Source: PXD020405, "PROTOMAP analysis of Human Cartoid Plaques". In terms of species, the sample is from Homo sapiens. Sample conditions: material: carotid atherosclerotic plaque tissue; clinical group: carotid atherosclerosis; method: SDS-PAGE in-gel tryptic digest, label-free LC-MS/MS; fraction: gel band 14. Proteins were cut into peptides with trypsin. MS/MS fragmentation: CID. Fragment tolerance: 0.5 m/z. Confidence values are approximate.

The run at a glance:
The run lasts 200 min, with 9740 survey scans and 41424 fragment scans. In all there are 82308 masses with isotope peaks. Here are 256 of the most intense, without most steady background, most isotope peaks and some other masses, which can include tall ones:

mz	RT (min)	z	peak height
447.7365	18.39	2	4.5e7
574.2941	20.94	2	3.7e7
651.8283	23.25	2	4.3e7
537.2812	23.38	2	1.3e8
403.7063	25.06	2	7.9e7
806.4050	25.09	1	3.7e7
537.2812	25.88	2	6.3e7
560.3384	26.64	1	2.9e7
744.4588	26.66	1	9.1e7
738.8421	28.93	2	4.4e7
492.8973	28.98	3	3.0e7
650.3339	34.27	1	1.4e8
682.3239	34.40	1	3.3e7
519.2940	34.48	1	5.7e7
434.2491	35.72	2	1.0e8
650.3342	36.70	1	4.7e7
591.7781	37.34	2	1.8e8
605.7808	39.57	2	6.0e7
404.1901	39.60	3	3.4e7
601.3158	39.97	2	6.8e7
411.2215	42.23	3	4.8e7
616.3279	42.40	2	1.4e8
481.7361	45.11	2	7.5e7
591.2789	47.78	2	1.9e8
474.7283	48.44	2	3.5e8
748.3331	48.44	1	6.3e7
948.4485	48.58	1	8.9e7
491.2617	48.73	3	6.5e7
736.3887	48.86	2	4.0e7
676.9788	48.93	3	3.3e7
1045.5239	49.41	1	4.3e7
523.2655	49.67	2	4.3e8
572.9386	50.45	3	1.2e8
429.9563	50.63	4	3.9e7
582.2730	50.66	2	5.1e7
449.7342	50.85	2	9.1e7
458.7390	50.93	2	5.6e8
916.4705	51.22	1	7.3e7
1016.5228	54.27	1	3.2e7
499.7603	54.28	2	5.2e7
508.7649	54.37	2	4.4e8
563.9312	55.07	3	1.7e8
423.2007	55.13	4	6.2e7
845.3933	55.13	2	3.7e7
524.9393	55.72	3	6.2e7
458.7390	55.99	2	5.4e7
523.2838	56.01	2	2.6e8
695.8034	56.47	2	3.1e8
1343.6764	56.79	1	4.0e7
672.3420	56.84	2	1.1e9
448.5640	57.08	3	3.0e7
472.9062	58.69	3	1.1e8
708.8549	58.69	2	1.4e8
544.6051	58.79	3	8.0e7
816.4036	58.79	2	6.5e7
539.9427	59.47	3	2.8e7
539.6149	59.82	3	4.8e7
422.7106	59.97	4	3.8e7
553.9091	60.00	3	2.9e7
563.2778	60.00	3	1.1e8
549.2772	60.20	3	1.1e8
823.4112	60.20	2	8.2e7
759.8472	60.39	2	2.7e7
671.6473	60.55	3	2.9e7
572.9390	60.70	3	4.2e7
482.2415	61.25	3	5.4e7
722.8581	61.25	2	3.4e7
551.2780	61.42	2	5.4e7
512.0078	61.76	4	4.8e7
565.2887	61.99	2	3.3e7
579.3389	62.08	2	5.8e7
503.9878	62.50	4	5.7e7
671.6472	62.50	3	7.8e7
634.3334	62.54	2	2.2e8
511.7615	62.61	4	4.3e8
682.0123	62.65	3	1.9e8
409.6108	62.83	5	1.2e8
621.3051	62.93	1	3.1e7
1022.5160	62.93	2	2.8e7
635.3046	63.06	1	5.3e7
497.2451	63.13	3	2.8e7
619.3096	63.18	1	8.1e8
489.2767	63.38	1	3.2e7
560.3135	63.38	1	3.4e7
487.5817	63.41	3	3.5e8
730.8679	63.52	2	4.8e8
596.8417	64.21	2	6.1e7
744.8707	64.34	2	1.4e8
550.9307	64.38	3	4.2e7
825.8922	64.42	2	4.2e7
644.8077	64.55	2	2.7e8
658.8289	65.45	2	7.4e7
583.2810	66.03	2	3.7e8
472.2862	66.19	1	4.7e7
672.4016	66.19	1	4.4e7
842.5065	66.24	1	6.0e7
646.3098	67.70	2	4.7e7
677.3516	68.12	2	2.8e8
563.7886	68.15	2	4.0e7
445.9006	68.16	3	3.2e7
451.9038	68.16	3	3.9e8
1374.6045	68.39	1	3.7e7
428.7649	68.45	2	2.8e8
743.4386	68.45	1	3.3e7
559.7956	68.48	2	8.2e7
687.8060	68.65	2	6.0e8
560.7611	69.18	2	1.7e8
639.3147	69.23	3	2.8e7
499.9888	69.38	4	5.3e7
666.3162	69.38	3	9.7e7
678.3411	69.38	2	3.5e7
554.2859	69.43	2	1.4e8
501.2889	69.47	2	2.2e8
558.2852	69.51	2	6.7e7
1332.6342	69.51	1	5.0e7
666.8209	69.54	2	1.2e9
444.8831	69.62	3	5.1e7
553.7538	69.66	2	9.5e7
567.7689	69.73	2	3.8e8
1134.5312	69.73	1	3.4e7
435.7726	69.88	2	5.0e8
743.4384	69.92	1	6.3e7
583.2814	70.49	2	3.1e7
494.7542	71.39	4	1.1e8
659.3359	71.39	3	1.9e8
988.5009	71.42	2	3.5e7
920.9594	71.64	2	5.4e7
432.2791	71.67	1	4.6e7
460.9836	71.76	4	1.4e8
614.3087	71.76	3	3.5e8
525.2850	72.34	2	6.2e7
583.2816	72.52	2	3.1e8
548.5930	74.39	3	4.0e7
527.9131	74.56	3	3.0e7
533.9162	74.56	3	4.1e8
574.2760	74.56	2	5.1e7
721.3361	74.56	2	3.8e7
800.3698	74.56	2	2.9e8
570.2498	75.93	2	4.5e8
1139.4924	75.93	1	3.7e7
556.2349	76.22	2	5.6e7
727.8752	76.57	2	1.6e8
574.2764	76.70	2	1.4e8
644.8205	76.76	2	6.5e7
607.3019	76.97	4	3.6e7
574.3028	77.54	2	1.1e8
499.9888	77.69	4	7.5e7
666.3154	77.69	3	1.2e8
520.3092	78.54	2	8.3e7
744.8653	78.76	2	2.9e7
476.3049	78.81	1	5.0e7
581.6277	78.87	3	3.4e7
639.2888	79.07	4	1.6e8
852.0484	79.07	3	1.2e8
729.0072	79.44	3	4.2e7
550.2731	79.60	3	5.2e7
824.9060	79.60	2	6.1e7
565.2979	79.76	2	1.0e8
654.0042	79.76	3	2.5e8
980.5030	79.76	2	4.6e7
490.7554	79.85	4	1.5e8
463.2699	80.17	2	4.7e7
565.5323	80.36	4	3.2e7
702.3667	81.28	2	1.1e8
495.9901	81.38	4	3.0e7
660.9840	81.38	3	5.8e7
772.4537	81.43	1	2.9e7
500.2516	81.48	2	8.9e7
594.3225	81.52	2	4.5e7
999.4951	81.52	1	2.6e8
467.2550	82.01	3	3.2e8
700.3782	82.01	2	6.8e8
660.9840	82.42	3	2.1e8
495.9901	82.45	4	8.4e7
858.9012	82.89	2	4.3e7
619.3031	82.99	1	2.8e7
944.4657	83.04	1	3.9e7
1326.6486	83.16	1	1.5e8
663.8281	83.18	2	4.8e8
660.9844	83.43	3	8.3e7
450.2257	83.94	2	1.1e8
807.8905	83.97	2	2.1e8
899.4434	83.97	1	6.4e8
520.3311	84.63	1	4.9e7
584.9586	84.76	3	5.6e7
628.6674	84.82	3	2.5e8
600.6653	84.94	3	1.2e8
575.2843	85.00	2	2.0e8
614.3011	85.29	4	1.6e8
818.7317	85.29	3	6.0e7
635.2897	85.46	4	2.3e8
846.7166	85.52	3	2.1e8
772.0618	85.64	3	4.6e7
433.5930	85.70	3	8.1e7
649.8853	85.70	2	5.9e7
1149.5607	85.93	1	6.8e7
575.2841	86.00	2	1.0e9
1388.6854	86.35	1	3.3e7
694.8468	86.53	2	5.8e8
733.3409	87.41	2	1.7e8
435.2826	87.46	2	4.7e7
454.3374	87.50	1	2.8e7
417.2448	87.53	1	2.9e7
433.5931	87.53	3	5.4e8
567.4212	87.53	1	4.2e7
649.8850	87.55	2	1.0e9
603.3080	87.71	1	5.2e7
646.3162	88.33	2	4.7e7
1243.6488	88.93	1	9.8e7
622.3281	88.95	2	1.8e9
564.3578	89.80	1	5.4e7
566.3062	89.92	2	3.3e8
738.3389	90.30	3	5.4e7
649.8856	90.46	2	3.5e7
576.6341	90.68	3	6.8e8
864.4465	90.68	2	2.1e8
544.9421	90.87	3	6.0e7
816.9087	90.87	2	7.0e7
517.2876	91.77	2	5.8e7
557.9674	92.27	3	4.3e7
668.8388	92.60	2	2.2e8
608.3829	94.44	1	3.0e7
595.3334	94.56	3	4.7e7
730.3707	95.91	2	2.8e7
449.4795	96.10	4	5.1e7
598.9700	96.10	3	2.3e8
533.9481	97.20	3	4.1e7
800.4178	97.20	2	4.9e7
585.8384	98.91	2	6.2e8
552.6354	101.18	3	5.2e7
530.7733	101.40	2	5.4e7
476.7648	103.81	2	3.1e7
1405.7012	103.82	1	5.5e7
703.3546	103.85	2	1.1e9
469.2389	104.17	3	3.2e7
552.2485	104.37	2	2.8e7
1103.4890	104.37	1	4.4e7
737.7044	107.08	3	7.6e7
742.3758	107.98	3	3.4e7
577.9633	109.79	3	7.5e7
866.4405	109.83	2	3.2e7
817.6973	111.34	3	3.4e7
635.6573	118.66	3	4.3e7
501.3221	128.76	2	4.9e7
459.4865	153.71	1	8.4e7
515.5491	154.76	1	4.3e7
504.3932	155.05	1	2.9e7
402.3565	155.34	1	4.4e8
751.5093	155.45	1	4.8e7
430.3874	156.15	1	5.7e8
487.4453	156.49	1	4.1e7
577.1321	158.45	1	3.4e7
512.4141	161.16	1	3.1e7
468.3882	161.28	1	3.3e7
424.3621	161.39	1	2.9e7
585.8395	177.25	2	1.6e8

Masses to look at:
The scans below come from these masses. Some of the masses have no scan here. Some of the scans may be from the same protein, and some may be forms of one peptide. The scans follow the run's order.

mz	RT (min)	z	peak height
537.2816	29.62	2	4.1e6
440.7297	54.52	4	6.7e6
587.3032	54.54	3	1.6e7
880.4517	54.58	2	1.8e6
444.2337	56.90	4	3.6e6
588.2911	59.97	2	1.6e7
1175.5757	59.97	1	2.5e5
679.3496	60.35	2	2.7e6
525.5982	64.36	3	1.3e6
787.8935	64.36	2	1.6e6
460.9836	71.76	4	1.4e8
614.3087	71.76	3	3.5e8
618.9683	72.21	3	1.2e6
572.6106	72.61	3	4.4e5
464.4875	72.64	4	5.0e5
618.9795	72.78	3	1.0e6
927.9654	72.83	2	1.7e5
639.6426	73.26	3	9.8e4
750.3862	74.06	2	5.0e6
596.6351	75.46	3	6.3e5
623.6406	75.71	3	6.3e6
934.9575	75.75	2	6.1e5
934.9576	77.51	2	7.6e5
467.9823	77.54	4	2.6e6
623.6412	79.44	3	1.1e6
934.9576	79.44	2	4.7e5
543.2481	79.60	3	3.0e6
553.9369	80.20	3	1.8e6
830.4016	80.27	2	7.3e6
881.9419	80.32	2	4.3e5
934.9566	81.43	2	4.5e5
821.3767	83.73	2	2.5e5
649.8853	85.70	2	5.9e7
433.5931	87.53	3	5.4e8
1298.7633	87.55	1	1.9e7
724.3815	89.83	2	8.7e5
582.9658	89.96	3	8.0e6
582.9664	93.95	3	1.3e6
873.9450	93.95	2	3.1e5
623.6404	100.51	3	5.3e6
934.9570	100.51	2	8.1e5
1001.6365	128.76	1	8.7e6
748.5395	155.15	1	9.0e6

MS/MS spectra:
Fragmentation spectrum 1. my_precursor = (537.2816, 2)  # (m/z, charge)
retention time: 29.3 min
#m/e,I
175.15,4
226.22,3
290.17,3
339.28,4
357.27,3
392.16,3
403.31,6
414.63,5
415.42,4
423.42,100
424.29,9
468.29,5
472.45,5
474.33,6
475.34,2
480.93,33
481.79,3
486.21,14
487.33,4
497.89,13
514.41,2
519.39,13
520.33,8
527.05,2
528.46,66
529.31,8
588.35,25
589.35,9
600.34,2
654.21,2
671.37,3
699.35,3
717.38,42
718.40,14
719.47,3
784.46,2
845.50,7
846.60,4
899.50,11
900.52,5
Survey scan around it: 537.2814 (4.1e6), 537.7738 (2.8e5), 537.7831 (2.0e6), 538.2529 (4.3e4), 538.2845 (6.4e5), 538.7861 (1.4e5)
Rank 1: LDKENAIDR
Posterior probability: 50%
Not ruled out: LDKENALDR, probability 50%
The sequence fits with Ile and with Leu.
From: Isoform 2 of Tropomyosin beta chain (TPM2, P07951-2) (or a close relative)
Fragment matches for the first candidate:
ion	m/z
y1	175.15
y2	290.17
y3	403.31
y4	474.33
y5	588.35
y6	717.38
y7	845.50
y7^2+	423.42
y8^2+	480.93
b3	357.27
b4	486.21
b5	600.34
b6	671.37
b7	784.46
b8	899.50
y6-H2O	699.35
b3-H2O	339.28
b4-H2O	468.29
precursor-H2O^2+	528.46
y4 M+1	475.34
b4 M+1	487.33
y5 M+1	589.35
y6 M+1	718.40
y7 M+1	846.60
b8 M+1	900.52

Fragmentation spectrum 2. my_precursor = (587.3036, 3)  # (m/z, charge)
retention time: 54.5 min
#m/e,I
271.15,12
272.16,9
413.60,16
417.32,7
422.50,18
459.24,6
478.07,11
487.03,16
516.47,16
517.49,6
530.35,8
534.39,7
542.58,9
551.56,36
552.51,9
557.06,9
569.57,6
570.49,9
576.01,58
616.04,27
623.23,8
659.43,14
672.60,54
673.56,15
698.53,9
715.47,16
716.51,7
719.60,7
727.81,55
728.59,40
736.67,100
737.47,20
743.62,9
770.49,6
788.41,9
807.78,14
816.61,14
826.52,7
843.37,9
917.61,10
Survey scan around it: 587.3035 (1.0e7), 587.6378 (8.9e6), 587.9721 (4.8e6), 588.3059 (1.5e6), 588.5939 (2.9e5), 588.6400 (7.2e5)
Rank 1: C[Carbamidomethyl]KQLEEEQQALQKK
Posterior probability: 99%
From: Isoform 2 of Tropomyosin beta chain (TPM2, P07951-2) (or a close relative)
Fragment matches:
ion	m/z
y4	516.47
y6	715.47
y7^2+	422.50
y8^2+	487.03
y9^2+	551.56
y10^2+	616.04
y11^2+	672.60
y12^2+	736.67
b3	417.32
b4	530.35
b5	659.43
b6	788.41
b7	917.61
b7^2+	459.24
b12^2+	743.62
b13^2+	807.78
y5-H2O	569.57
y5-NH3	570.49
y6-NH3	698.53
y7-NH3	826.52
y8-H2O^2+	478.07
y9-H2O^2+	542.58
b2-H2O	271.15
b6-H2O	770.49
y4 M+1	517.49
y6 M+1	716.51

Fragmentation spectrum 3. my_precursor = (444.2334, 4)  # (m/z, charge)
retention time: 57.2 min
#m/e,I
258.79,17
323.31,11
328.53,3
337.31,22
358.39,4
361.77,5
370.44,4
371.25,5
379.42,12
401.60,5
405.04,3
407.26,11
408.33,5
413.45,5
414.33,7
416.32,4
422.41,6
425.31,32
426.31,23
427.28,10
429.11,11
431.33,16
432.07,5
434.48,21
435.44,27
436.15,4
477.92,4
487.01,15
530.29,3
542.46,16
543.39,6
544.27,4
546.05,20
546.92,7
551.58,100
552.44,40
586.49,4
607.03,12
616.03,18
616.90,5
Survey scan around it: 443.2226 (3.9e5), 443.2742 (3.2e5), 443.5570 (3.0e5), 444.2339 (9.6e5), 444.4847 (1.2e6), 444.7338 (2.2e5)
Relative to scan 2, this peptide measures about 14.02 Da heavier. The peaks in common include that scan's y7^2+, y8^2+, y9^2+ and y10^2+. Shifted by that mass: scan 2's b3 to 431.33.
Rank 1: C[Propionamide]KQLEEEQQALQKK
Posterior probability: 70%
Not ruled out: other, probability 30%
From: Isoform 2 of Tropomyosin beta chain (TPM2, P07951-2) (or a close relative), if the peptide is right
Fragment matches:
ion	m/z
y4^2+	258.79
y7^2+	422.41
y8^2+	487.01
y9^2+	551.58
y10^2+	616.03
b3	431.33
b5^2+	337.31
b8^2+	530.29
y9-H2O^2+	542.46

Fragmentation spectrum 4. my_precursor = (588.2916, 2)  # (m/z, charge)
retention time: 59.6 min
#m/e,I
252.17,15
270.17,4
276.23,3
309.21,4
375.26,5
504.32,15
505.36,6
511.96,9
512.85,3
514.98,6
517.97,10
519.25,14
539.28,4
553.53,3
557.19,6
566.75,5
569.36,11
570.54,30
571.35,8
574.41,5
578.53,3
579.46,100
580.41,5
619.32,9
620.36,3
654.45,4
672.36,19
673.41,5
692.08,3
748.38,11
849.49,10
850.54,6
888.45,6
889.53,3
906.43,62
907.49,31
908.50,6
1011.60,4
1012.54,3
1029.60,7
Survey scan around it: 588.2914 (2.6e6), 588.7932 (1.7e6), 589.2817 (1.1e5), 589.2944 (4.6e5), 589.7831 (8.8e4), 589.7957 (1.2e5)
Rank 1: [Formyl]-LKGTEDEVEK
Posterior probability: 85%
Not ruled out: other, probability 15%
From: Isoform 2 of Tropomyosin beta chain (TPM2, P07951-2) (or a close relative)
Fragment matches:
ion	m/z
y2	276.23
y3	375.26
y4	504.32
y5	619.32
y6	748.38
y7	849.49
y8	906.43
y9^2+	517.97
b2	270.17
b5	557.19
b6	672.36
b9	1029.60
y8-H2O	888.45
b2-H2O	252.17
b3-H2O	309.21
b5-H2O	539.28
b6-H2O	654.45
b9-H2O	1011.60
precursor-H2O^2+	579.46
y4 M+1	505.36
y5 M+1	620.36
b6 M+1	673.41
y7 M+1	850.54
y8-H2O M+1	889.53
y8 M+1	907.49

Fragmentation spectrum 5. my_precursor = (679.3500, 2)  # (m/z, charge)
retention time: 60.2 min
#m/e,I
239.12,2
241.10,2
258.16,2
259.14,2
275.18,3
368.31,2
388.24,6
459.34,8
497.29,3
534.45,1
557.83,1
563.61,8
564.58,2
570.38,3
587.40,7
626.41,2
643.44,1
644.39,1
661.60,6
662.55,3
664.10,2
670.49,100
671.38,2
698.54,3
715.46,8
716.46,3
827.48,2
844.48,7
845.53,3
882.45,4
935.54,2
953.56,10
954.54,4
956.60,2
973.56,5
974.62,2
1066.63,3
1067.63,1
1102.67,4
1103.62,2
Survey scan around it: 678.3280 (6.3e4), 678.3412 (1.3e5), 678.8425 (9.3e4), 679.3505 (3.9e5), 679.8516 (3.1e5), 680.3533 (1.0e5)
Rank 1: QLE[Methyl]EEQQALQK
Posterior probability: 50%
Not ruled out: other, probability 50%
From: Isoform 2 of Tropomyosin beta chain (TPM2, P07951-2) (or a close relative), if the peptide is right
Fragment matches:
ion	m/z
y2	275.18
y3	388.24
y4	459.34
y5	587.40
y6	715.46
y7	844.48
y8	973.56
y5-NH3	570.38
y6-NH3	698.54
b3-NH3	368.31
b4-NH3	497.29
b5-NH3	626.41
b7-NH3	882.45
b8-NH3	953.56
b9-NH3	1066.63
precursor-H2O^2+	670.49
y6 M+1	716.46
y7 M+1	845.53
b8-NH3 M+1	954.54
y8 M+1	974.62
b9-NH3 M+1	1067.63

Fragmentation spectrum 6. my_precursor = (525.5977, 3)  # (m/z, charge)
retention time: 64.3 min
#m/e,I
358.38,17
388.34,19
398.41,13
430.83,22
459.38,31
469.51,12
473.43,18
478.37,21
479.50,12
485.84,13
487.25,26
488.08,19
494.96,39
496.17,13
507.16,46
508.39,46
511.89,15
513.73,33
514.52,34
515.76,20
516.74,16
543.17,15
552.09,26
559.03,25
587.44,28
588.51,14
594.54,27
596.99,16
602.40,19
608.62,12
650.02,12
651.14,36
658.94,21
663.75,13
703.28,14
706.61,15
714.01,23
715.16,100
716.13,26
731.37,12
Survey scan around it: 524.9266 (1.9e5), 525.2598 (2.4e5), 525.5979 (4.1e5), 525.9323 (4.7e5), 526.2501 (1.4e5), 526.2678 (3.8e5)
Rank 1: CKQLEEEQQALQK
Posterior probability: 99%
From: Isoform 2 of Tropomyosin beta chain (TPM2, P07951-2) (or a close relative)
Fragment matches:
ion	m/z
y3	388.34
y4	459.38
y5	587.44
y6^2+	358.38
y8^2+	487.25
y9^2+	552.09
y10^2+	608.62
b5	602.40
b6	731.37
b7^2+	430.83
b8^2+	494.96
b9^2+	559.03
b10^2+	594.54
b11^2+	651.14
b12^2+	715.16
y5 M+1	588.51

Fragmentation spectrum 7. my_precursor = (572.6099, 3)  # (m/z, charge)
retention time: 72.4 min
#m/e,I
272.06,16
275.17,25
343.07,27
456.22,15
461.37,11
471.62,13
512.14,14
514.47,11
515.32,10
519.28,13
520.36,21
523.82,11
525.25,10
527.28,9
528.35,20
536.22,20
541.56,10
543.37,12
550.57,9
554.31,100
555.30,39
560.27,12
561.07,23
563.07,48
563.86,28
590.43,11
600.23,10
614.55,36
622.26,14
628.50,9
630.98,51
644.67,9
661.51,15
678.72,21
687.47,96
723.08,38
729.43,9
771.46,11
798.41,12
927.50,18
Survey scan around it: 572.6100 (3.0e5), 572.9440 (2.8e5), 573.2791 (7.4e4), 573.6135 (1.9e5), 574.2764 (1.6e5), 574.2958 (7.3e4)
Rank 1: [Formyl]-ENAIDRAEQAEADKK
Posterior probability: 45%
Not ruled out: [Formyl]-ENALDRAEQAEADKK, probability 45%
The sequence fits with Ile and with Leu.
From: Isoform 2 of Tropomyosin beta chain (TPM2, P07951-2) (or a close relative)
Fragment matches for the first candidate:
ion	m/z
y2	275.17
y4	461.37
y5	590.43
y11^2+	630.98
y12^2+	687.47
y13^2+	723.08
b2	272.06
b3	343.07
b4	456.22
b7	798.41
b8	927.50
b9^2+	528.35
b11^2+	628.50
b9-H2O^2+	519.28

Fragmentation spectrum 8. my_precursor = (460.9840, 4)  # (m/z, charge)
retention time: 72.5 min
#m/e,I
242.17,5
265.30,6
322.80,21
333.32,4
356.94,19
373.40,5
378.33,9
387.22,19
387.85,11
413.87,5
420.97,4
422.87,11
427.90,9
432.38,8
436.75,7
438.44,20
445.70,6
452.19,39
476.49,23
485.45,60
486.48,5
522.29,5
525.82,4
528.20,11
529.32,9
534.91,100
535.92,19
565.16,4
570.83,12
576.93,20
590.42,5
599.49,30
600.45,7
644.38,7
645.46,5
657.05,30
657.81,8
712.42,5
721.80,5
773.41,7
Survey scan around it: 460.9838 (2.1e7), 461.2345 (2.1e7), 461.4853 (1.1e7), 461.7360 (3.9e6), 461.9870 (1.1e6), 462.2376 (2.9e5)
Rank 1: LKGTEDEVEKYSESVK
Posterior probability: 99%
From: Isoform 2 of Tropomyosin beta chain (TPM2, P07951-2) (or a close relative)
Fragment matches:
ion	m/z
y3	333.32
y6	712.42
y8^2+	485.45
y9^2+	534.91
y10^2+	599.49
y11^2+	657.05
y11^3+	438.44
y15^3+	576.93
b2	242.17
b5^2+	265.30
b6	644.38
b6^2+	322.80
b7	773.41
b7^2+	387.22
b8^2+	436.75
y8-H2O^2+	476.49
b8-H2O^2+	427.90
y6^2+ or y9^3+	356.94

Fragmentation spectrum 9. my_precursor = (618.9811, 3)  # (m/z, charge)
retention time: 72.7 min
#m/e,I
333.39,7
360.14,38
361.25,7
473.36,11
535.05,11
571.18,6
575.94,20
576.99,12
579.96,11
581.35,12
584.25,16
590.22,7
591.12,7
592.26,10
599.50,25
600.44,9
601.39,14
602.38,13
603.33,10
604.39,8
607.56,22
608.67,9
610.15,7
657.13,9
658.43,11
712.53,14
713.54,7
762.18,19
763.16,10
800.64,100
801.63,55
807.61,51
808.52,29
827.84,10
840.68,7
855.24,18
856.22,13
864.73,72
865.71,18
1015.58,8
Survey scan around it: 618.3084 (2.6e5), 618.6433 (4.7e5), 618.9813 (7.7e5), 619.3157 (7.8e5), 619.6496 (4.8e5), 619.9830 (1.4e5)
Rank 1: LKGTE[Methyl]DEVEKYSESVK
Posterior probability: 30%
Not ruled out: LK[Methyl]GTEDEVEKYSESVK, probability 30%; LKGTED[Methyl]EVEKYSESVK, probability 20%; other, probability 20%
Positional isomers that this scan does not fully resolve.
From: Isoform 2 of Tropomyosin beta chain (TPM2, P07951-2) (or a close relative)
Fragment matches for the first candidate:
ion	m/z
y3	333.39
y6	712.53
y7	840.68
y9^2+	535.05
y10^2+	599.50
y11^2+	657.13
y14^2+	807.61
y15^3+	581.35
b6	658.43
b9	1015.58
b13^2+	762.18
b15^2+	855.24
y10-H2O^2+	590.22
y6 M+1	713.54

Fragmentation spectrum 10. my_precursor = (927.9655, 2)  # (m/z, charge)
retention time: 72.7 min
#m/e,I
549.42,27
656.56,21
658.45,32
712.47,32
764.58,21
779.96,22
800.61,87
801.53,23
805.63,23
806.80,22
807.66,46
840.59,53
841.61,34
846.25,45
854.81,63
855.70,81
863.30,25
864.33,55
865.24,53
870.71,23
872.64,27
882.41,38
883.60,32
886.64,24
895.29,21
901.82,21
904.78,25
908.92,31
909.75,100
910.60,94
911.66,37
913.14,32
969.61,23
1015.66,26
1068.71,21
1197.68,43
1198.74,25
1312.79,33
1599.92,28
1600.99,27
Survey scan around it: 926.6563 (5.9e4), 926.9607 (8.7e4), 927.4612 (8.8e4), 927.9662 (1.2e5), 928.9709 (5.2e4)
Rank 1: LK[Methyl]GTEDEVEKYSESVK
Posterior probability: 65%
Not ruled out: LKGTE[Methyl]DEVEKYSESVK, probability 5%; other, probability 30%
Positional isomers that this scan does not fully resolve.
From: Isoform 2 of Tropomyosin beta chain (TPM2, P07951-2) (or a close relative), if the peptide is right
Fragment matches for the first candidate:
ion	m/z
y5	549.42
y6	712.47
y7	840.59
y8	969.61
y9	1068.71
y10	1197.68
y11	1312.79
y14	1599.92
y14^2+	800.61
b6	658.45
b8	886.64
b9	1015.66
b14^2+	805.63
y7 M+1	841.61
y10 M+1	1198.74
y14 M+1	1600.99

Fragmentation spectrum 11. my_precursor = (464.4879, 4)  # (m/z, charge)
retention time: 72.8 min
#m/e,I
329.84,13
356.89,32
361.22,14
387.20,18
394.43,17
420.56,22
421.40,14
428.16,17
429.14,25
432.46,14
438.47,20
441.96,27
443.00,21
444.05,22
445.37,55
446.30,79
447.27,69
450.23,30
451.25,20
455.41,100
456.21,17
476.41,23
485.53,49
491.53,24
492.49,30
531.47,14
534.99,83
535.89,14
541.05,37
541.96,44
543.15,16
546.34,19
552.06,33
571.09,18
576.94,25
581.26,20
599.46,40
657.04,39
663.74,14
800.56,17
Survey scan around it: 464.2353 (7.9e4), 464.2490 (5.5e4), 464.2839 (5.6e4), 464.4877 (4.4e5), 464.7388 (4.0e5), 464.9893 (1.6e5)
Rank 1: LK[Methyl]GTEDEVEKYSESVK
Posterior probability: 15%
Not ruled out: LKGTE[Methyl]DEVEKYSESVK, probability 10%; LKGTED[Methyl]EVEKYSESVK, probability 10%; other, probability 65%
Positional isomers that this scan does not fully resolve.
From: Isoform 2 of Tropomyosin beta chain (TPM2, P07951-2) (or a close relative), if the peptide is right
Fragment matches for the first candidate:
ion	m/z
y8^2+	485.53
y9^2+	534.99
y10^2+	599.46
y11^2+	657.04
y11^3+	438.47
y14^2+	800.56
b6^2+	329.84
y6^2+ or y9^3+	356.89

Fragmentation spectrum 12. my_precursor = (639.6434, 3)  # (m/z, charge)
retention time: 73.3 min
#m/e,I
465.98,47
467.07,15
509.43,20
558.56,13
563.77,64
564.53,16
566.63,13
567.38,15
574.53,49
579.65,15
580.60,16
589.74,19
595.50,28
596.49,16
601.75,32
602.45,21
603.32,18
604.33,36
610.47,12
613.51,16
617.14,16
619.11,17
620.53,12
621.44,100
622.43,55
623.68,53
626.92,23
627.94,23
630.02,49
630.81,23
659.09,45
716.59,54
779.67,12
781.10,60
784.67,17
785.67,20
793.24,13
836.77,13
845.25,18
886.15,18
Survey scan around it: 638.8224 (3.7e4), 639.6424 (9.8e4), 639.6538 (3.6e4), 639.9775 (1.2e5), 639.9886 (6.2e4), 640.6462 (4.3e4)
Rank 1: LDKENAIDRAEQ[Deamidated]AEADK
Posterior probability: 35%
Not ruled out: LDKENALDRAEQ[Deamidated]AEADK, probability 30%; LDKEN[Deamidated]AIDRAEQAEADK, probability 30%
From: Isoform 2 of Tropomyosin beta chain (TPM2, P07951-2) (or a close relative)
Fragment matches for the first candidate:
ion	m/z
y10^2+	567.38
y12^2+	659.09
y13^2+	716.59
y14^2+	781.10
b14^2+	793.24
b16^2+	886.15
b10^2+ or y15^3+	563.77

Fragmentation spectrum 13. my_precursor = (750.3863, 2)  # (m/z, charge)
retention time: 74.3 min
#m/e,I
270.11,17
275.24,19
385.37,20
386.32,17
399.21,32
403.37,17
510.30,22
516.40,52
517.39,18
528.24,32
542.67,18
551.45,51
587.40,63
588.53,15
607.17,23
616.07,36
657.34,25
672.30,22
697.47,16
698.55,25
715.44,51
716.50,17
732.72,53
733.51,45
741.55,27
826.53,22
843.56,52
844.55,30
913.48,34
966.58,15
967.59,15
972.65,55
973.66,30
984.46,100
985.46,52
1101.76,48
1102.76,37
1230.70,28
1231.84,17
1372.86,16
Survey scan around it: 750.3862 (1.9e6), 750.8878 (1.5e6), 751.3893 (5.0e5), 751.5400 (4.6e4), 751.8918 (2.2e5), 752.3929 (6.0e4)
Against scan 2, the neutral mass is about 260.13 Da lighter. The peaks in common include that scan's y4, y6, y9^2+, y10^2+ and y11^2+. Moved by the same mass: that scan's b4 to 270.11 (b2 here), b5 to 399.21 (b3 here), b6 to 528.24 (b4 here), b7 to 657.34 (b5 here).
Rank 1: [Formyl]-QLEEEQQALQKK
Posterior probability: 90%
From: Isoform 2 of Tropomyosin beta chain (TPM2, P07951-2) (or a close relative)
Fragment matches:
ion	m/z
y2	275.24
y3	403.37
y4	516.40
y5	587.40
y6	715.44
y7	843.56
y8	972.65
y9	1101.76
y9^2+	551.45
y10	1230.70
y10^2+	616.07
y11^2+	672.30
b2	270.11
b3	399.21
b4	528.24
b5	657.34
b7	913.48
b8	984.46
y3-H2O	385.37
y6-H2O	697.47
y6-NH3	698.55
y7-NH3	826.53
b4-H2O	510.30
b8-H2O	966.58
precursor-H2O^2+	741.55
y4 M+1	517.39
y5 M+1	588.53
y6 M+1	716.50
y7 M+1	844.55
y8 M+1	973.66
b8 M+1	985.46
y9 M+1	1102.76
y10 M+1	1231.84

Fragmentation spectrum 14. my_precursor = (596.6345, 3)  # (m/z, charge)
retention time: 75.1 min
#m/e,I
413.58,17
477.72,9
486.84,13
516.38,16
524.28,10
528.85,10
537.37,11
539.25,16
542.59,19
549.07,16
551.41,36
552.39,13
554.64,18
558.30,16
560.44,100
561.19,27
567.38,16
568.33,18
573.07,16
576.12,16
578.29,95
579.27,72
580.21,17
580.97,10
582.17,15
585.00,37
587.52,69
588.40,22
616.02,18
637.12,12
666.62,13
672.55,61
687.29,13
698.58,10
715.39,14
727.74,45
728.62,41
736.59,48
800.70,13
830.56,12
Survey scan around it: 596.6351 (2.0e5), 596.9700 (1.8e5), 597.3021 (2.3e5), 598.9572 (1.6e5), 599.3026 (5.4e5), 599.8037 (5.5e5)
Relative to scan 2, the neutral mass is about 27.99 Da heavier. Shared peaks include scan 2's y4, y6, y8^2+, y9^2+, y10^2+, y11^2+ and y12^2+. Shifted by that mass: that scan's b4 to 558.30, b5 to 687.29.
Rank 1: [Formyl]-C[Carbamidomethyl]KQLEEEQQALQKK
Posterior probability: 80%
Not ruled out: C[Carbamidomethyl]K[Formyl]QLEEEQQALQKK, probability 5%
Positional isomers that this scan does not fully resolve.
From: Isoform 2 of Tropomyosin beta chain (TPM2, P07951-2) (or a close relative)
Fragment matches for the first candidate:
ion	m/z
y4	516.38
y5	587.52
y6	715.39
y8^2+	486.84
y9^2+	551.41
y10^2+	616.02
y11^2+	672.55
y12^2+	736.59
y13^2+	800.70
b4	558.30
b5	687.29
b8^2+	537.37
b10^2+	637.12
y5 M+1	588.40

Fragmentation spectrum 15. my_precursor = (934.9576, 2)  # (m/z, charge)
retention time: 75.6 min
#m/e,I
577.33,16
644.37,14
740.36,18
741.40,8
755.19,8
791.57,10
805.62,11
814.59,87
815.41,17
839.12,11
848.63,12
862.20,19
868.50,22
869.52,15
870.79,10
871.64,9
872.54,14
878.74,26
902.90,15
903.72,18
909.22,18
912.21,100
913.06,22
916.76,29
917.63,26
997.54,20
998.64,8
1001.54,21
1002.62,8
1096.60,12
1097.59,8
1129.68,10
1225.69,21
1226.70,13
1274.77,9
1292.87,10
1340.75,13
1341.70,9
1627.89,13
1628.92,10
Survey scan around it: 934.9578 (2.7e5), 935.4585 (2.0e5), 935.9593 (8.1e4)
Rank 1: LKGTEDEVEKYS[Formyl]ESVK
Posterior probability: 50%
Not ruled out: LKGTEDEVEKYSES[Formyl]VK, probability 35%
Positional isomers that this scan does not fully resolve.
From: Isoform 2 of Tropomyosin beta chain (TPM2, P07951-2) (or a close relative)
Fragment matches for the first candidate:
ion	m/z
y5	577.33
y6	740.36
y7	868.50
y8	997.54
y9	1096.60
y10	1225.69
y11	1340.75
y14	1627.89
y14^2+	814.59
y15^2+	878.74
b6	644.37
b8	872.54
b9	1001.54
b10	1129.68
b15^2+	862.20
y14-H2O^2+	805.62
b11-H2O	1274.77
y6 M+1	741.40
y7 M+1	869.52
y8 M+1	998.64
b9 M+1	1002.62
y9 M+1	1097.59
y10 M+1	1226.70
y11 M+1	1341.70
y14 M+1	1628.92

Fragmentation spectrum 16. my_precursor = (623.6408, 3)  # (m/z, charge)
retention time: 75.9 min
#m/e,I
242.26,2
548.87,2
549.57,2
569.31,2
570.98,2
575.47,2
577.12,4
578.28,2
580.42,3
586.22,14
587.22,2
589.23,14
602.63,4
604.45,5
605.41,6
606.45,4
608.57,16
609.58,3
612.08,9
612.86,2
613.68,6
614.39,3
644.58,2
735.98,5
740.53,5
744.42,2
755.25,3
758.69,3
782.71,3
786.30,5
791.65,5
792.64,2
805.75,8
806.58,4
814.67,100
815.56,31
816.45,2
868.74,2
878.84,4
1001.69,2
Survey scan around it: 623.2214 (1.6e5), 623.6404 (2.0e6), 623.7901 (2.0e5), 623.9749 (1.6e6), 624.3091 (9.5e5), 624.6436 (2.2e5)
Rank 1: LKGTEDEVEKYS[Formyl]ESVK
Posterior probability: 45%
Not ruled out: LKGTEDEVEKYSES[Formyl]VK, probability 40%; other, probability 15%
Positional isomers that this scan does not fully resolve.
From: Isoform 2 of Tropomyosin beta chain (TPM2, P07951-2) (or a close relative)
Fragment matches for the first candidate:
ion	m/z
y6	740.53
y9^2+	548.87
y14^2+	814.67
y15^3+	586.22
b2	242.26
y14-H2O^2+ or y14-NH3^2+	805.75

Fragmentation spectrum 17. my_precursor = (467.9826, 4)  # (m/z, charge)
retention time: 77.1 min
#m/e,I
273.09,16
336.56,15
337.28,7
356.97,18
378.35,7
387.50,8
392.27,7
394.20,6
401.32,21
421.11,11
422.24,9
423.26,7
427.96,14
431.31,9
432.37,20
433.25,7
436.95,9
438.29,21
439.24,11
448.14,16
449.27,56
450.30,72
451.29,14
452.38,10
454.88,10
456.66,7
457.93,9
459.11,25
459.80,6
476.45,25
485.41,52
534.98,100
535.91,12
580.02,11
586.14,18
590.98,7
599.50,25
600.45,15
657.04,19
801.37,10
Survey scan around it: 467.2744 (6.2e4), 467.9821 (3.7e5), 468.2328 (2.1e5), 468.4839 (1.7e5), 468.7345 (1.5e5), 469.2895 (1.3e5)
Rank 1: [Formyl]-LKGTEDEVEKYSESVK
Posterior probability: 35%
Not ruled out: other, probability 65%
From: Isoform 2 of Tropomyosin beta chain (TPM2, P07951-2) (or a close relative), if the peptide is right
Fragment matches:
ion	m/z
y8^2+	485.41
y9^2+	534.98
y10^2+	599.50
y11^2+	657.04
b7	801.37
b7^2+	401.32
y6^2+ or y9^3+	356.97

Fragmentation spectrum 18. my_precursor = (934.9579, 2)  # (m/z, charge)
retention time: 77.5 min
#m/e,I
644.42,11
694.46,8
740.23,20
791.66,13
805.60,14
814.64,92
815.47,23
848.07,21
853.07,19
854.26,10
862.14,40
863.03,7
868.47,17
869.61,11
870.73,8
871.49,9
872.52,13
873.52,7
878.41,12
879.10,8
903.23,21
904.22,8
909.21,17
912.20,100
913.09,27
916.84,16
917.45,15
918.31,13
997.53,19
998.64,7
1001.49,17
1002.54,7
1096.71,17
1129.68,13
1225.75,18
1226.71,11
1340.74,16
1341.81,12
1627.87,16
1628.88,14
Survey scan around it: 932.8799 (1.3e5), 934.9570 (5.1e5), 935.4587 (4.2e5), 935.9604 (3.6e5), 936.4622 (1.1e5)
Rank 1: LKGTEDEVEKYS[Formyl]ESVK
Posterior probability: 45%
Not ruled out: LKGTEDEVEKYSES[Formyl]VK, probability 45%; other, probability 10%
Positional isomers that this scan does not fully resolve.
From: Isoform 2 of Tropomyosin beta chain (TPM2, P07951-2) (or a close relative)
Fragment matches for the first candidate:
ion	m/z
y6	740.23
y7	868.47
y8	997.53
y9	1096.71
y10	1225.75
y11	1340.74
y14	1627.87
y14^2+	814.64
y15^2+	878.41
b6	644.42
b8	872.52
b9	1001.49
b10	1129.68
b15^2+	862.14
y14-H2O^2+	805.60
y7 M+1	869.61
b8 M+1	873.52
y8 M+1	998.64
b9 M+1	1002.54
y10 M+1	1226.71
y11 M+1	1341.81
y14 M+1	1628.88

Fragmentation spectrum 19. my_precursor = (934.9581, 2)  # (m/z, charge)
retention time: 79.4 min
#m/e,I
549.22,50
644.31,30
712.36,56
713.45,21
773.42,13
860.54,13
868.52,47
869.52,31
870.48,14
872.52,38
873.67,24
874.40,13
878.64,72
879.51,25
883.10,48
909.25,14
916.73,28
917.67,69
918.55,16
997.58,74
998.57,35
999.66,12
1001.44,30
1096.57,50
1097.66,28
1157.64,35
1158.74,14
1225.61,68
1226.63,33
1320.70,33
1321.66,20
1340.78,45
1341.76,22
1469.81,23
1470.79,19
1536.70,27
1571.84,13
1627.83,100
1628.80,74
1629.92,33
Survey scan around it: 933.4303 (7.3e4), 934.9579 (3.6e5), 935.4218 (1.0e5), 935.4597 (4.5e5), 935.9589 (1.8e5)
Relative to scan 8, the neutral mass is about 27.99 Da heavier. The peaks in common include that scan's b6, b7 and y6.
Rank 1: LKGTEDEVEK[Formyl]YSESVK
Posterior probability: 90%
From: Isoform 2 of Tropomyosin beta chain (TPM2, P07951-2) (or a close relative)
Fragment matches:
ion	m/z
y6	712.36
y7	868.52
y8	997.58
y9	1096.57
y10	1225.61
y11	1340.78
y12	1469.81
y14	1627.83
y15^2+	878.64
b6	644.31
b7	773.42
b8	872.52
b9	1001.44
b10	1157.64
b11	1320.70
b13	1536.70
y5 or y9^2+	549.22
y6 M+1	713.45
y7 M+1	869.52
b8 M+1	873.67
y8 M+1	998.57
y9 M+1	1097.66
b10 M+1	1158.74
y10 M+1	1226.63
b11 M+1	1321.66
y11 M+1	1341.76
y12 M+1	1470.79
y14 M+1	1628.80

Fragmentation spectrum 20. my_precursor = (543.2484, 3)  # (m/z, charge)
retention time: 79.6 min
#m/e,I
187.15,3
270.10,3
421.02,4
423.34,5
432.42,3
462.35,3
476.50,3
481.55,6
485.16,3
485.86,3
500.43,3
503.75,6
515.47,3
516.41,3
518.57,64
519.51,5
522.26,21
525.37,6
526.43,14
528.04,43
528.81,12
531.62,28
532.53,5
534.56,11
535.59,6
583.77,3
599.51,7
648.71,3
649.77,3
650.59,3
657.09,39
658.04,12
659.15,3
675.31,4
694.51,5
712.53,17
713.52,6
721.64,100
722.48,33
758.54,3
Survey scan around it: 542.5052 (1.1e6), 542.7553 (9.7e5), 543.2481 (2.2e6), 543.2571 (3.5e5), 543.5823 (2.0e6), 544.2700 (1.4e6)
Compared with scan 8, this peptide measures about 213.18 Da lighter. Recurring here: scan 8's y9^2+, y10^2+ and y11^2+.
Rank 1: [Formyl]-GTEDEVEKYSESVK
Posterior probability: 75%
Not ruled out: GT[Formyl]EDEVEKYSESVK, probability 10%; other, probability 15%
Positional isomers that this scan does not fully resolve.
From: Isoform 2 of Tropomyosin beta chain (TPM2, P07951-2) (or a close relative)
Fragment matches for the first candidate:
ion	m/z
y4	462.35
y7^2+	421.02
y9^2+	534.56
y10^2+	599.51
y11^2+	657.09
y12^2+	721.64
b2	187.15
b10^2+	583.77
b9-H2O^2+ or b9-NH3^2+	531.62
y6 or y12-H2O^2+	712.53

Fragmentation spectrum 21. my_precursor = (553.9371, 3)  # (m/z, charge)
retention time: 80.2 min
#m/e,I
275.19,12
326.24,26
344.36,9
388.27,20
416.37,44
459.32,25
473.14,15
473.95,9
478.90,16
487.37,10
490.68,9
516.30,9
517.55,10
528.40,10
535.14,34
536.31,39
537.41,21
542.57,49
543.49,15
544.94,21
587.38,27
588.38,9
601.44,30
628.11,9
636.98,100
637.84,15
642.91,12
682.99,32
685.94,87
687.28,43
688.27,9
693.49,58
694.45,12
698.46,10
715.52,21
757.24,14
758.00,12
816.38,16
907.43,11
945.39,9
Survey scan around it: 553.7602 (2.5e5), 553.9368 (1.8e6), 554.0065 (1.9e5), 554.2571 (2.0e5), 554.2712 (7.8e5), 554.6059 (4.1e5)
Against scan 6, the neutral mass is about 85.02 Da heavier. The peaks in common include scan 6's y3, y4, y5 and y8^2+. Moved by the same mass, divided by the ion's charge: scan 6's b5 to 687.28, b6 to 816.38, b7^2+ to 473.14, b9^2+ to 601.44, b10^2+ to 636.98.
Rank 1: [Formyl]-C[Carbamidomethyl]KQLEEEQQALQK
Posterior probability: 75%
Not ruled out: other, probability 25%
From: Isoform 2 of Tropomyosin beta chain (TPM2, P07951-2) (or a close relative), if the peptide is right
Fragment matches:
ion	m/z
y2	275.19
y3	388.27
y4	459.32
y5	587.38
y6	715.52
y8^2+	487.37
b5	687.28
b5^2+	344.36
b6	816.38
b7	945.39
b7^2+	473.14
b9^2+	601.44
b10^2+	636.98
b11^2+	693.49
b12^2+	757.24
b8-H2O^2+	528.40
y5 M+1	588.38
b5 M+1	688.27

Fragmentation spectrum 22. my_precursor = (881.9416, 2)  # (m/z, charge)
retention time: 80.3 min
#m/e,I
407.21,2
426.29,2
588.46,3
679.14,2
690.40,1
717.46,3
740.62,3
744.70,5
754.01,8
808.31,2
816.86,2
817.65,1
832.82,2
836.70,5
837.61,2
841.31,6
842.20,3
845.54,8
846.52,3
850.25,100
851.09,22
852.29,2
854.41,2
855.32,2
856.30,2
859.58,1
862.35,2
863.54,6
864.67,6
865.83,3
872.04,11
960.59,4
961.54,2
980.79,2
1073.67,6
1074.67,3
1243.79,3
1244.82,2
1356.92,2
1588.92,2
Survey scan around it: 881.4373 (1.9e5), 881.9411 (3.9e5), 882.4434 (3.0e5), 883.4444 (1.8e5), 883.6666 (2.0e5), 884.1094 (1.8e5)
Rank 1: M[Oxidation]QMLK[Acetyl]LDKENAIDR
Posterior probability: 35%
Not ruled out: other, probability 65%
From: Isoform 2 of Tropomyosin beta chain (TPM2, P07951-2) (or a close relative), if the peptide is right
Fragment matches:
ion	m/z
y5	588.46
y6	717.46
y7	845.54
y8	960.59
y9	1073.67
y10	1243.79
y12^2+	744.70
b3	407.21
b5	690.40
b13	1588.92
y7 M+1	846.52
y8 M+1	961.54
y9 M+1	1074.67
y10 M+1	1244.82

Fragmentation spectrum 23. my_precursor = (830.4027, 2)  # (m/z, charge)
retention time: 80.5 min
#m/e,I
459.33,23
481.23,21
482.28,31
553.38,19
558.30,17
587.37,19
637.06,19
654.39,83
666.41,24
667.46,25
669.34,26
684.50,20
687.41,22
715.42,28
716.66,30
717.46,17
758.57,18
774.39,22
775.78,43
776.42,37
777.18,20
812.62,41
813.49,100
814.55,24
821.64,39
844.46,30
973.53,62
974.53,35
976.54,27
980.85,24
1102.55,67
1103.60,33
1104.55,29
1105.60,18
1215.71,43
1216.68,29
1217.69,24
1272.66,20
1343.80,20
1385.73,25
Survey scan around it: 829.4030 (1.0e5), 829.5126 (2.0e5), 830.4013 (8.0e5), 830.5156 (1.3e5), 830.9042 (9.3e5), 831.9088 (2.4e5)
Against scan 6, the neutral mass is about 85.02 Da heavier. Recurring here: scan 6's y4 and y5. Shifted by that mass: scan 6's b5 to 687.41.
Rank 1: [Formyl]-C[Carbamidomethyl]KQLEEEQQALQK
Posterior probability: 85%
Not ruled out: C[Carbamidomethyl]K[Formyl]QLEEEQQALQK, probability 5%
Positional isomers that this scan does not fully resolve.
From: Isoform 2 of Tropomyosin beta chain (TPM2, P07951-2) (or a close relative)
Fragment matches for the first candidate:
ion	m/z
y4	459.33
y5	587.37
y6	715.42
y7	844.46
y8	973.53
y9	1102.55
y10	1215.71
y11	1343.80
b4	558.30
b5	687.41
b10	1272.66
b11	1385.73
b5-H2O	669.34
precursor-H2O^2+	821.64
y8 M+1	974.53
y9 M+1	1103.60
y10 M+1	1216.68

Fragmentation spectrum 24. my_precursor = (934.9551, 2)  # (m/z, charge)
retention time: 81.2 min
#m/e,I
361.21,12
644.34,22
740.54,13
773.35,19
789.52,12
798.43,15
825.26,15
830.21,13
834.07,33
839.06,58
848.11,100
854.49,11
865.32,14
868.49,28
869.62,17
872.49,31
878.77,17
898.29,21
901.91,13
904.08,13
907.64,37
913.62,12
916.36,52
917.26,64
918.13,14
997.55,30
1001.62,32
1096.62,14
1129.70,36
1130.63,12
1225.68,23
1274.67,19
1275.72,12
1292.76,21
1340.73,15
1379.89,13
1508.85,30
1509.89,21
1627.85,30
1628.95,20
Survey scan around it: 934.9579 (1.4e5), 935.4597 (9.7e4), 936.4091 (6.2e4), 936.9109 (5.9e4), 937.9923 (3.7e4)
Rank 1: not identified

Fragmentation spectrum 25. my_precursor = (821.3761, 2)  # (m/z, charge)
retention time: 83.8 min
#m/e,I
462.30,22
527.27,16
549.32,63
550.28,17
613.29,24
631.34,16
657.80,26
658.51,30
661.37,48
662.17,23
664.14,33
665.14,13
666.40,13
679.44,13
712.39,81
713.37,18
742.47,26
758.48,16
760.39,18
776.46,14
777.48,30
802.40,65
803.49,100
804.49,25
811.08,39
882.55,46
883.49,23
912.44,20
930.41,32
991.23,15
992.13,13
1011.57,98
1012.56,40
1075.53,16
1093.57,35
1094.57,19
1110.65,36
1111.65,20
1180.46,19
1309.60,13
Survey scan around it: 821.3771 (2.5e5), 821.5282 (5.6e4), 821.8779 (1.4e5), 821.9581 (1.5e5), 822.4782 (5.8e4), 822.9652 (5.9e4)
Against scan 19, this peptide measures about 227.16 Da lighter. Recurring here: that scan's y6. Moved by the same mass: scan 19's b10 to 930.41 (b8 here), b11 to 1093.57 (b9 here), b13 to 1309.60 (b11 here).
Rank 1: GTEDEVEK[Acetyl]YSESVK
Posterior probability: 90%
From: Isoform 2 of Tropomyosin beta chain (TPM2, P07951-2) (or a close relative)
Fragment matches:
ion	m/z
y4	462.30
y5	549.32
y6	712.39
y7	882.55
y8	1011.57
y9	1110.65
b6	631.34
b7	760.39
b8	930.41
b9	1093.57
b10	1180.46
b11	1309.60
b6-H2O	613.29
b8-H2O	912.44
b9-H2O	1075.53
y12^2+ or b7-H2O	742.47
y5 M+1	550.28
y6 M+1	713.37
y7 M+1	883.49
y8 M+1	1012.56
b9 M+1	1094.57
y9 M+1	1111.65

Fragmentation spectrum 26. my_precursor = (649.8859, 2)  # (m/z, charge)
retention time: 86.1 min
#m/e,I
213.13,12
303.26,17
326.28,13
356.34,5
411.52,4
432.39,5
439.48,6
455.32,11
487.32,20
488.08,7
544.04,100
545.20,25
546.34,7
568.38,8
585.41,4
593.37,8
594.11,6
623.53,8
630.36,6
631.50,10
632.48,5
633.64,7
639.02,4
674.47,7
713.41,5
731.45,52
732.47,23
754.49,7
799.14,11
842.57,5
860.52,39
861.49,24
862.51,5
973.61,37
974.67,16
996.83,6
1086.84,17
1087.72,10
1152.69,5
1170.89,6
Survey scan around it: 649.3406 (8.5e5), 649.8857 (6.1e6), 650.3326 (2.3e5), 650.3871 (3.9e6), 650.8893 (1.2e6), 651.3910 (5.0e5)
Rank 1: ILVELADEKIR
Posterior probability: 80%
Not ruled out: IVLELADEKIR, probability 15%
The peaks leave doubt about the order of one residue pair.
From: Coiled-coil domain-containing protein 185 (CCDC185, Q8N715), if the peptide is right
Fragment matches for the first candidate:
ion	m/z
y6	731.45
y8	973.61
y8^2+	487.32
y10^2+	593.37
b3	326.28
b4	455.32
b5	568.38
b7	754.49
y6-H2O	713.41
y6 M+1	732.47
y8 M+1	974.67

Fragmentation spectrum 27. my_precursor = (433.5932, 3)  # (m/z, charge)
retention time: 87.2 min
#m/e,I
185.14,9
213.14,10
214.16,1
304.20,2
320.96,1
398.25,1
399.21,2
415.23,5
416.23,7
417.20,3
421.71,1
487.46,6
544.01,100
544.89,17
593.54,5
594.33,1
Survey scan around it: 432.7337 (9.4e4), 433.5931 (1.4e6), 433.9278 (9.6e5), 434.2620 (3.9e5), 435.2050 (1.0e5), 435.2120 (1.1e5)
Rank 1: ILVELADEKIR
Posterior probability: 85%
Not ruled out: IVLELADEKIR, probability 5%
The peaks leave doubt about the order of one residue pair.
From: Coiled-coil domain-containing protein 185 (CCDC185, Q8N715)
Fragment matches for the first candidate:
ion	m/z
y3	416.23
y8^2+	487.46
y10^2+	593.54

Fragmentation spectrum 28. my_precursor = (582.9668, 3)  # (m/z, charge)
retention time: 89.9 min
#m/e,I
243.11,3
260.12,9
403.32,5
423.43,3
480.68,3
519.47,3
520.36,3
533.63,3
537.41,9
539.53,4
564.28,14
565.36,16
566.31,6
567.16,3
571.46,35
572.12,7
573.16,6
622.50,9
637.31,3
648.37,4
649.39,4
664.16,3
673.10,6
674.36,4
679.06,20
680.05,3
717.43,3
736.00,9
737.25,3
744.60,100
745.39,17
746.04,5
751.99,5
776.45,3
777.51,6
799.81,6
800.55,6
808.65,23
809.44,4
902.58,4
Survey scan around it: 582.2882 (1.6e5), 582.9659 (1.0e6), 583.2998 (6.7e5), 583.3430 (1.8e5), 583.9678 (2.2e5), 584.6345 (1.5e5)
Rank 1: MQMLK[Acetyl]LDKENAIDR
Posterior probability: 45%
Not ruled out: MQMLK[Acetyl]LDKENALDR, probability 45%
The sequence fits with Ile and with Leu.
From: Isoform 2 of Tropomyosin beta chain (TPM2, P07951-2) (or a close relative)
Fragment matches for the first candidate:
ion	m/z
y3	403.32
y6	717.43
y7^2+	423.43
y9^2+	537.41
y10^2+	622.50
y11^2+	679.06
y12^2+	744.60
y13^2+	808.65
b2	260.12
b5	674.36
b7	902.58
b10^2+	637.31
b11^2+	673.10
b2-NH3	243.11
b9-H2O^2+	571.46

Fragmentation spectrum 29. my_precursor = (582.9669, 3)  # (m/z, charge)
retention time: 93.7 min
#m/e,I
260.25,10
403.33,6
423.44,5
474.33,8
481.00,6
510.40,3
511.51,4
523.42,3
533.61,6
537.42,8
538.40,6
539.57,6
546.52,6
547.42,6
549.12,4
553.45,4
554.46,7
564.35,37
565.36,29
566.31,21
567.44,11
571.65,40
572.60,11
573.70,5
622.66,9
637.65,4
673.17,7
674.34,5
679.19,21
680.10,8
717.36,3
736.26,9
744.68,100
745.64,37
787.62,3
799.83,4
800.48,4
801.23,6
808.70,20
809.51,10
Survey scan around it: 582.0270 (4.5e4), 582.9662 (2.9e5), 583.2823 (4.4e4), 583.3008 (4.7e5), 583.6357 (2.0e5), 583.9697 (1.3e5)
Rank 1: MQMLK[Acetyl]LDKENAIDR
Posterior probability: 45%
Not ruled out: MQMLK[Acetyl]LDKENALDR, probability 45%
The sequence fits with Ile and with Leu.
From: Isoform 2 of Tropomyosin beta chain (TPM2, P07951-2) (or a close relative)
Fragment matches for the first candidate:
ion	m/z
y3	403.33
y4	474.33
y6	717.36
y7^2+	423.44
y9^2+	537.42
y10^2+	622.66
y11^2+	679.19
y12^2+	744.68
y13^2+	808.70
b2	260.25
b6	787.62
b10^2+	637.65
b11^2+	673.17
b9-H2O^2+	571.65

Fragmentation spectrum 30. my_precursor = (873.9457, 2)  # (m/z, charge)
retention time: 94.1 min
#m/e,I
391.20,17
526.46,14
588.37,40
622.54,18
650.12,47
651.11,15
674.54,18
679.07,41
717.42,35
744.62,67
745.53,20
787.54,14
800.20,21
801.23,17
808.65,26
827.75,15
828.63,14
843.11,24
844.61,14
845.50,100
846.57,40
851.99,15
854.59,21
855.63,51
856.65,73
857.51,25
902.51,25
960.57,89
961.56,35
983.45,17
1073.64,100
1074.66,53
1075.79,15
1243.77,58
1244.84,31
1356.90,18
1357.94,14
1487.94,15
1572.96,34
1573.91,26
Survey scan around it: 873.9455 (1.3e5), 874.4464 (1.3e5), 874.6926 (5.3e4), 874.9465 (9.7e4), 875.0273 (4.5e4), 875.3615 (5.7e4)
Rank 1: MQMLK[Acetyl]LDKENAIDR
Posterior probability: 45%
Not ruled out: MQMLK[Acetyl]LDKENALDR, probability 45%
The sequence fits with Ile and with Leu.
From: Isoform 2 of Tropomyosin beta chain (TPM2, P07951-2) (or a close relative)
Fragment matches for the first candidate:
ion	m/z
y5	588.37
y6	717.42
y7	845.50
y8	960.57
y9	1073.64
y10	1243.77
y10^2+	622.54
y11	1356.90
y11^2+	679.07
y12	1487.94
y12^2+	744.62
y13^2+	808.65
b3	391.20
b5	674.54
b6	787.54
b7	902.51
b13	1572.96
y7 M+1	846.57
y8 M+1	961.56
y9 M+1	1074.66
y10 M+1	1244.84
y11 M+1	1357.94
b13 M+1	1573.91

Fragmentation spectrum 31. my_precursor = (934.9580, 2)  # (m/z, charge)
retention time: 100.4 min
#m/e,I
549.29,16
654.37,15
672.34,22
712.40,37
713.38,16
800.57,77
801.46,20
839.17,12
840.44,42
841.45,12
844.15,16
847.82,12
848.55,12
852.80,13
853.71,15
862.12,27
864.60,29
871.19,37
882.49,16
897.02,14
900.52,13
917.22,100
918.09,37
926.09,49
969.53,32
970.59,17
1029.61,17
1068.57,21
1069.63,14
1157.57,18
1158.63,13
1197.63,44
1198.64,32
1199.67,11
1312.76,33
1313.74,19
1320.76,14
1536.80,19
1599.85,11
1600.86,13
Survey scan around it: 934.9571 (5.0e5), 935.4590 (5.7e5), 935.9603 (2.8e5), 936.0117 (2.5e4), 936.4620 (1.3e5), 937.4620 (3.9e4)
Same precursor as scan 19, but 21 min later. A modification may sit on another residue here, which would move the fragments between the two sites. Shared peaks include that scan's b10, b11, b13 and y6.
Rank 1: [Formyl]-LKGTEDEVEKYSESVK
Posterior probability: 90%
From: Isoform 2 of Tropomyosin beta chain (TPM2, P07951-2) (or a close relative)
Fragment matches:
ion	m/z
y5	549.29
y6	712.40
y7	840.44
y8	969.53
y9	1068.57
y10	1197.63
y11	1312.76
y14	1599.85
y14^2+	800.57
y15^2+	864.60
b6	672.34
b8	900.52
b9	1029.61
b10	1157.57
b11	1320.76
b13	1536.80
b15^2+	862.12
b6-H2O	654.37
b8-H2O	882.49
precursor-H2O^2+	926.09
y6 M+1	713.38
y7 M+1	841.45
y8 M+1	970.59
y9 M+1	1069.63
b10 M+1	1158.63
y10 M+1	1198.64
y11 M+1	1313.74
y14 M+1	1600.86

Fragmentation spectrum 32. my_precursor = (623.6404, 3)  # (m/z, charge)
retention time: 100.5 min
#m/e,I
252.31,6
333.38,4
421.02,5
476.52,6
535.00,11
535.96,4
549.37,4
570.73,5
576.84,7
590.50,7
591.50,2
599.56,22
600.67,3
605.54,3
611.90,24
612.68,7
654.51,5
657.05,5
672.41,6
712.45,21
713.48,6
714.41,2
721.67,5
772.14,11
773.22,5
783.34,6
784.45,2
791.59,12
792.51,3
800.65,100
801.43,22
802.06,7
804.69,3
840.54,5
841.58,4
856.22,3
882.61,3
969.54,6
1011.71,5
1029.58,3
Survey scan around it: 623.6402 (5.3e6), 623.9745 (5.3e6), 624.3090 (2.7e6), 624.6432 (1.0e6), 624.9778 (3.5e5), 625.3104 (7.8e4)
The same neutral mass as scan 31, at another charge and at about the same time. Recurring here: that scan's b6, b9, y5, y6, y7, y8 and y14^2+.
Rank 1: [Formyl]-LKGTEDEVEKYSESVK
Posterior probability: 85%
Not ruled out: other, probability 15%
From: Isoform 2 of Tropomyosin beta chain (TPM2, P07951-2) (or a close relative)
Fragment matches:
ion	m/z
y3	333.38
y5	549.37
y6	712.45
y7	840.54
y8	969.54
y9^2+	535.00
y10^2+	599.56
y11^2+	657.05
y12^2+	721.67
y13^2+	772.14
y14^2+	800.65
b6	672.41
b9	1029.58
y14-H2O^2+	791.59
b2-H2O	252.31
b7-H2O	783.34
y6 M+1	713.48
y7 M+1	841.58

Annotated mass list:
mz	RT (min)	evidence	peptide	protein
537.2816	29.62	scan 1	LDKENAIDR (I or L uncertain)	TPM2 (or a close relative)
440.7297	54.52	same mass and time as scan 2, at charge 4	C[Carbamidomethyl]KQLEEEQQALQKK	TPM2 (or a close relative)
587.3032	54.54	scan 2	C[Carbamidomethyl]KQLEEEQQALQKK	TPM2 (or a close relative)
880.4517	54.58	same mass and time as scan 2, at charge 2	C[Carbamidomethyl]KQLEEEQQALQKK	TPM2 (or a close relative)
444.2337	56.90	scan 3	C[Propionamide]KQLEEEQQALQKK (uncertain)	TPM2 (or a close relative), if the peptide is right
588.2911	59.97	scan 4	[Formyl]-LKGTEDEVEK	TPM2 (or a close relative)
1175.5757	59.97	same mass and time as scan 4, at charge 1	[Formyl]-LKGTEDEVEK	TPM2 (or a close relative)
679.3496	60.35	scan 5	QLE[Methyl]EEQQALQK (only a guess)	TPM2 (or a close relative), if the peptide is right
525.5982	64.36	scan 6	CKQLEEEQQALQK	TPM2 (or a close relative)
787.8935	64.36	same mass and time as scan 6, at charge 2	CKQLEEEQQALQK	TPM2 (or a close relative)
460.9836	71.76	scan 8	LKGTEDEVEKYSESVK	TPM2 (or a close relative)
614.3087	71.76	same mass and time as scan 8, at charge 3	LKGTEDEVEKYSESVK	TPM2 (or a close relative)
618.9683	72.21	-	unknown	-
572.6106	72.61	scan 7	[Formyl]-ENAIDRAEQAEADKK (I or L uncertain)	TPM2 (or a close relative)
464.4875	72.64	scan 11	LK[Methyl]GTEDEVEKYSESVK (only a guess)	TPM2 (or a close relative), if the peptide is right
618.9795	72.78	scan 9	LKGTE[Methyl]DEVEKYSESVK (site uncertain)	TPM2 (or a close relative)
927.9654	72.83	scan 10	LK[Methyl]GTEDEVEKYSESVK (uncertain)	TPM2 (or a close relative), if the peptide is right
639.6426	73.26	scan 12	LDKENAIDRAEQ[Deamidated]AEADK (site uncertain)	TPM2 (or a close relative)
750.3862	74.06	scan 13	[Formyl]-QLEEEQQALQKK	TPM2 (or a close relative)
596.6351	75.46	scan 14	[Formyl]-C[Carbamidomethyl]KQLEEEQQALQKK (site uncertain)	TPM2 (or a close relative)
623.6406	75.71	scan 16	LKGTEDEVEKYS[Formyl]ESVK (site uncertain)	TPM2 (or a close relative)
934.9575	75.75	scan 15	LKGTEDEVEKYS[Formyl]ESVK (site uncertain)	TPM2 (or a close relative)
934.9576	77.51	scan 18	LKGTEDEVEKYS[Formyl]ESVK (site uncertain)	TPM2 (or a close relative)
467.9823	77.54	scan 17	[Formyl]-LKGTEDEVEKYSESVK (only a guess)	TPM2 (or a close relative), if the peptide is right
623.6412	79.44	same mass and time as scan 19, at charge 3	LKGTEDEVEK[Formyl]YSESVK	TPM2 (or a close relative)
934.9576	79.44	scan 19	LKGTEDEVEK[Formyl]YSESVK	TPM2 (or a close relative)
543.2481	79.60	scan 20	[Formyl]-GTEDEVEKYSESVK (site uncertain)	TPM2 (or a close relative)
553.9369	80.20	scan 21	[Formyl]-C[Carbamidomethyl]KQLEEEQQALQK (uncertain)	TPM2 (or a close relative), if the peptide is right
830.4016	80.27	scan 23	[Formyl]-C[Carbamidomethyl]KQLEEEQQALQK (site uncertain)	TPM2 (or a close relative)
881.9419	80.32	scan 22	M[Oxidation]QMLK[Acetyl]LDKENAIDR (only a guess)	TPM2 (or a close relative), if the peptide is right
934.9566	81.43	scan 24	unknown	-
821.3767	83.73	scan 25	GTEDEVEK[Acetyl]YSESVK	TPM2 (or a close relative)
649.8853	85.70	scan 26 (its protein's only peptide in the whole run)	ILVELADEKIR (uncertain)	CCDC185, if the peptide is right (rests on one peptide)
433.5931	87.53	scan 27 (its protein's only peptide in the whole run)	ILVELADEKIR	CCDC185 (rests on one peptide)
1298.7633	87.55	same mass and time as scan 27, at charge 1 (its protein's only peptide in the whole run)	ILVELADEKIR	CCDC185 (rests on one peptide)
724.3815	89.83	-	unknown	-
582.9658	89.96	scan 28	MQMLK[Acetyl]LDKENAIDR (I or L uncertain)	TPM2 (or a close relative)
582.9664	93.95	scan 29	MQMLK[Acetyl]LDKENAIDR (I or L uncertain)	TPM2 (or a close relative)
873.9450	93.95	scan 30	MQMLK[Acetyl]LDKENAIDR (I or L uncertain)	TPM2 (or a close relative)
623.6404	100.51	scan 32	[Formyl]-LKGTEDEVEKYSESVK	TPM2 (or a close relative)
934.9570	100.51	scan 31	[Formyl]-LKGTEDEVEKYSESVK	TPM2 (or a close relative)
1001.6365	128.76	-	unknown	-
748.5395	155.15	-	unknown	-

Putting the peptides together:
- Scans 1, 2, 4, 6, 7, 8, 9, 12, 13, 14, 15, 16, 18, 19, 20, 23, 25, 28, 29, 30, 31 and 32: 10 peptides of Isoform 2 of Tropomyosin beta chain (TPM2, P07951-2). These scans cover residues 8-30 and 36-65 of its 284 residues. Each could also come from a close relative. Scans 3, 5, 10, 11, 17, 21 and 22 may belong here too.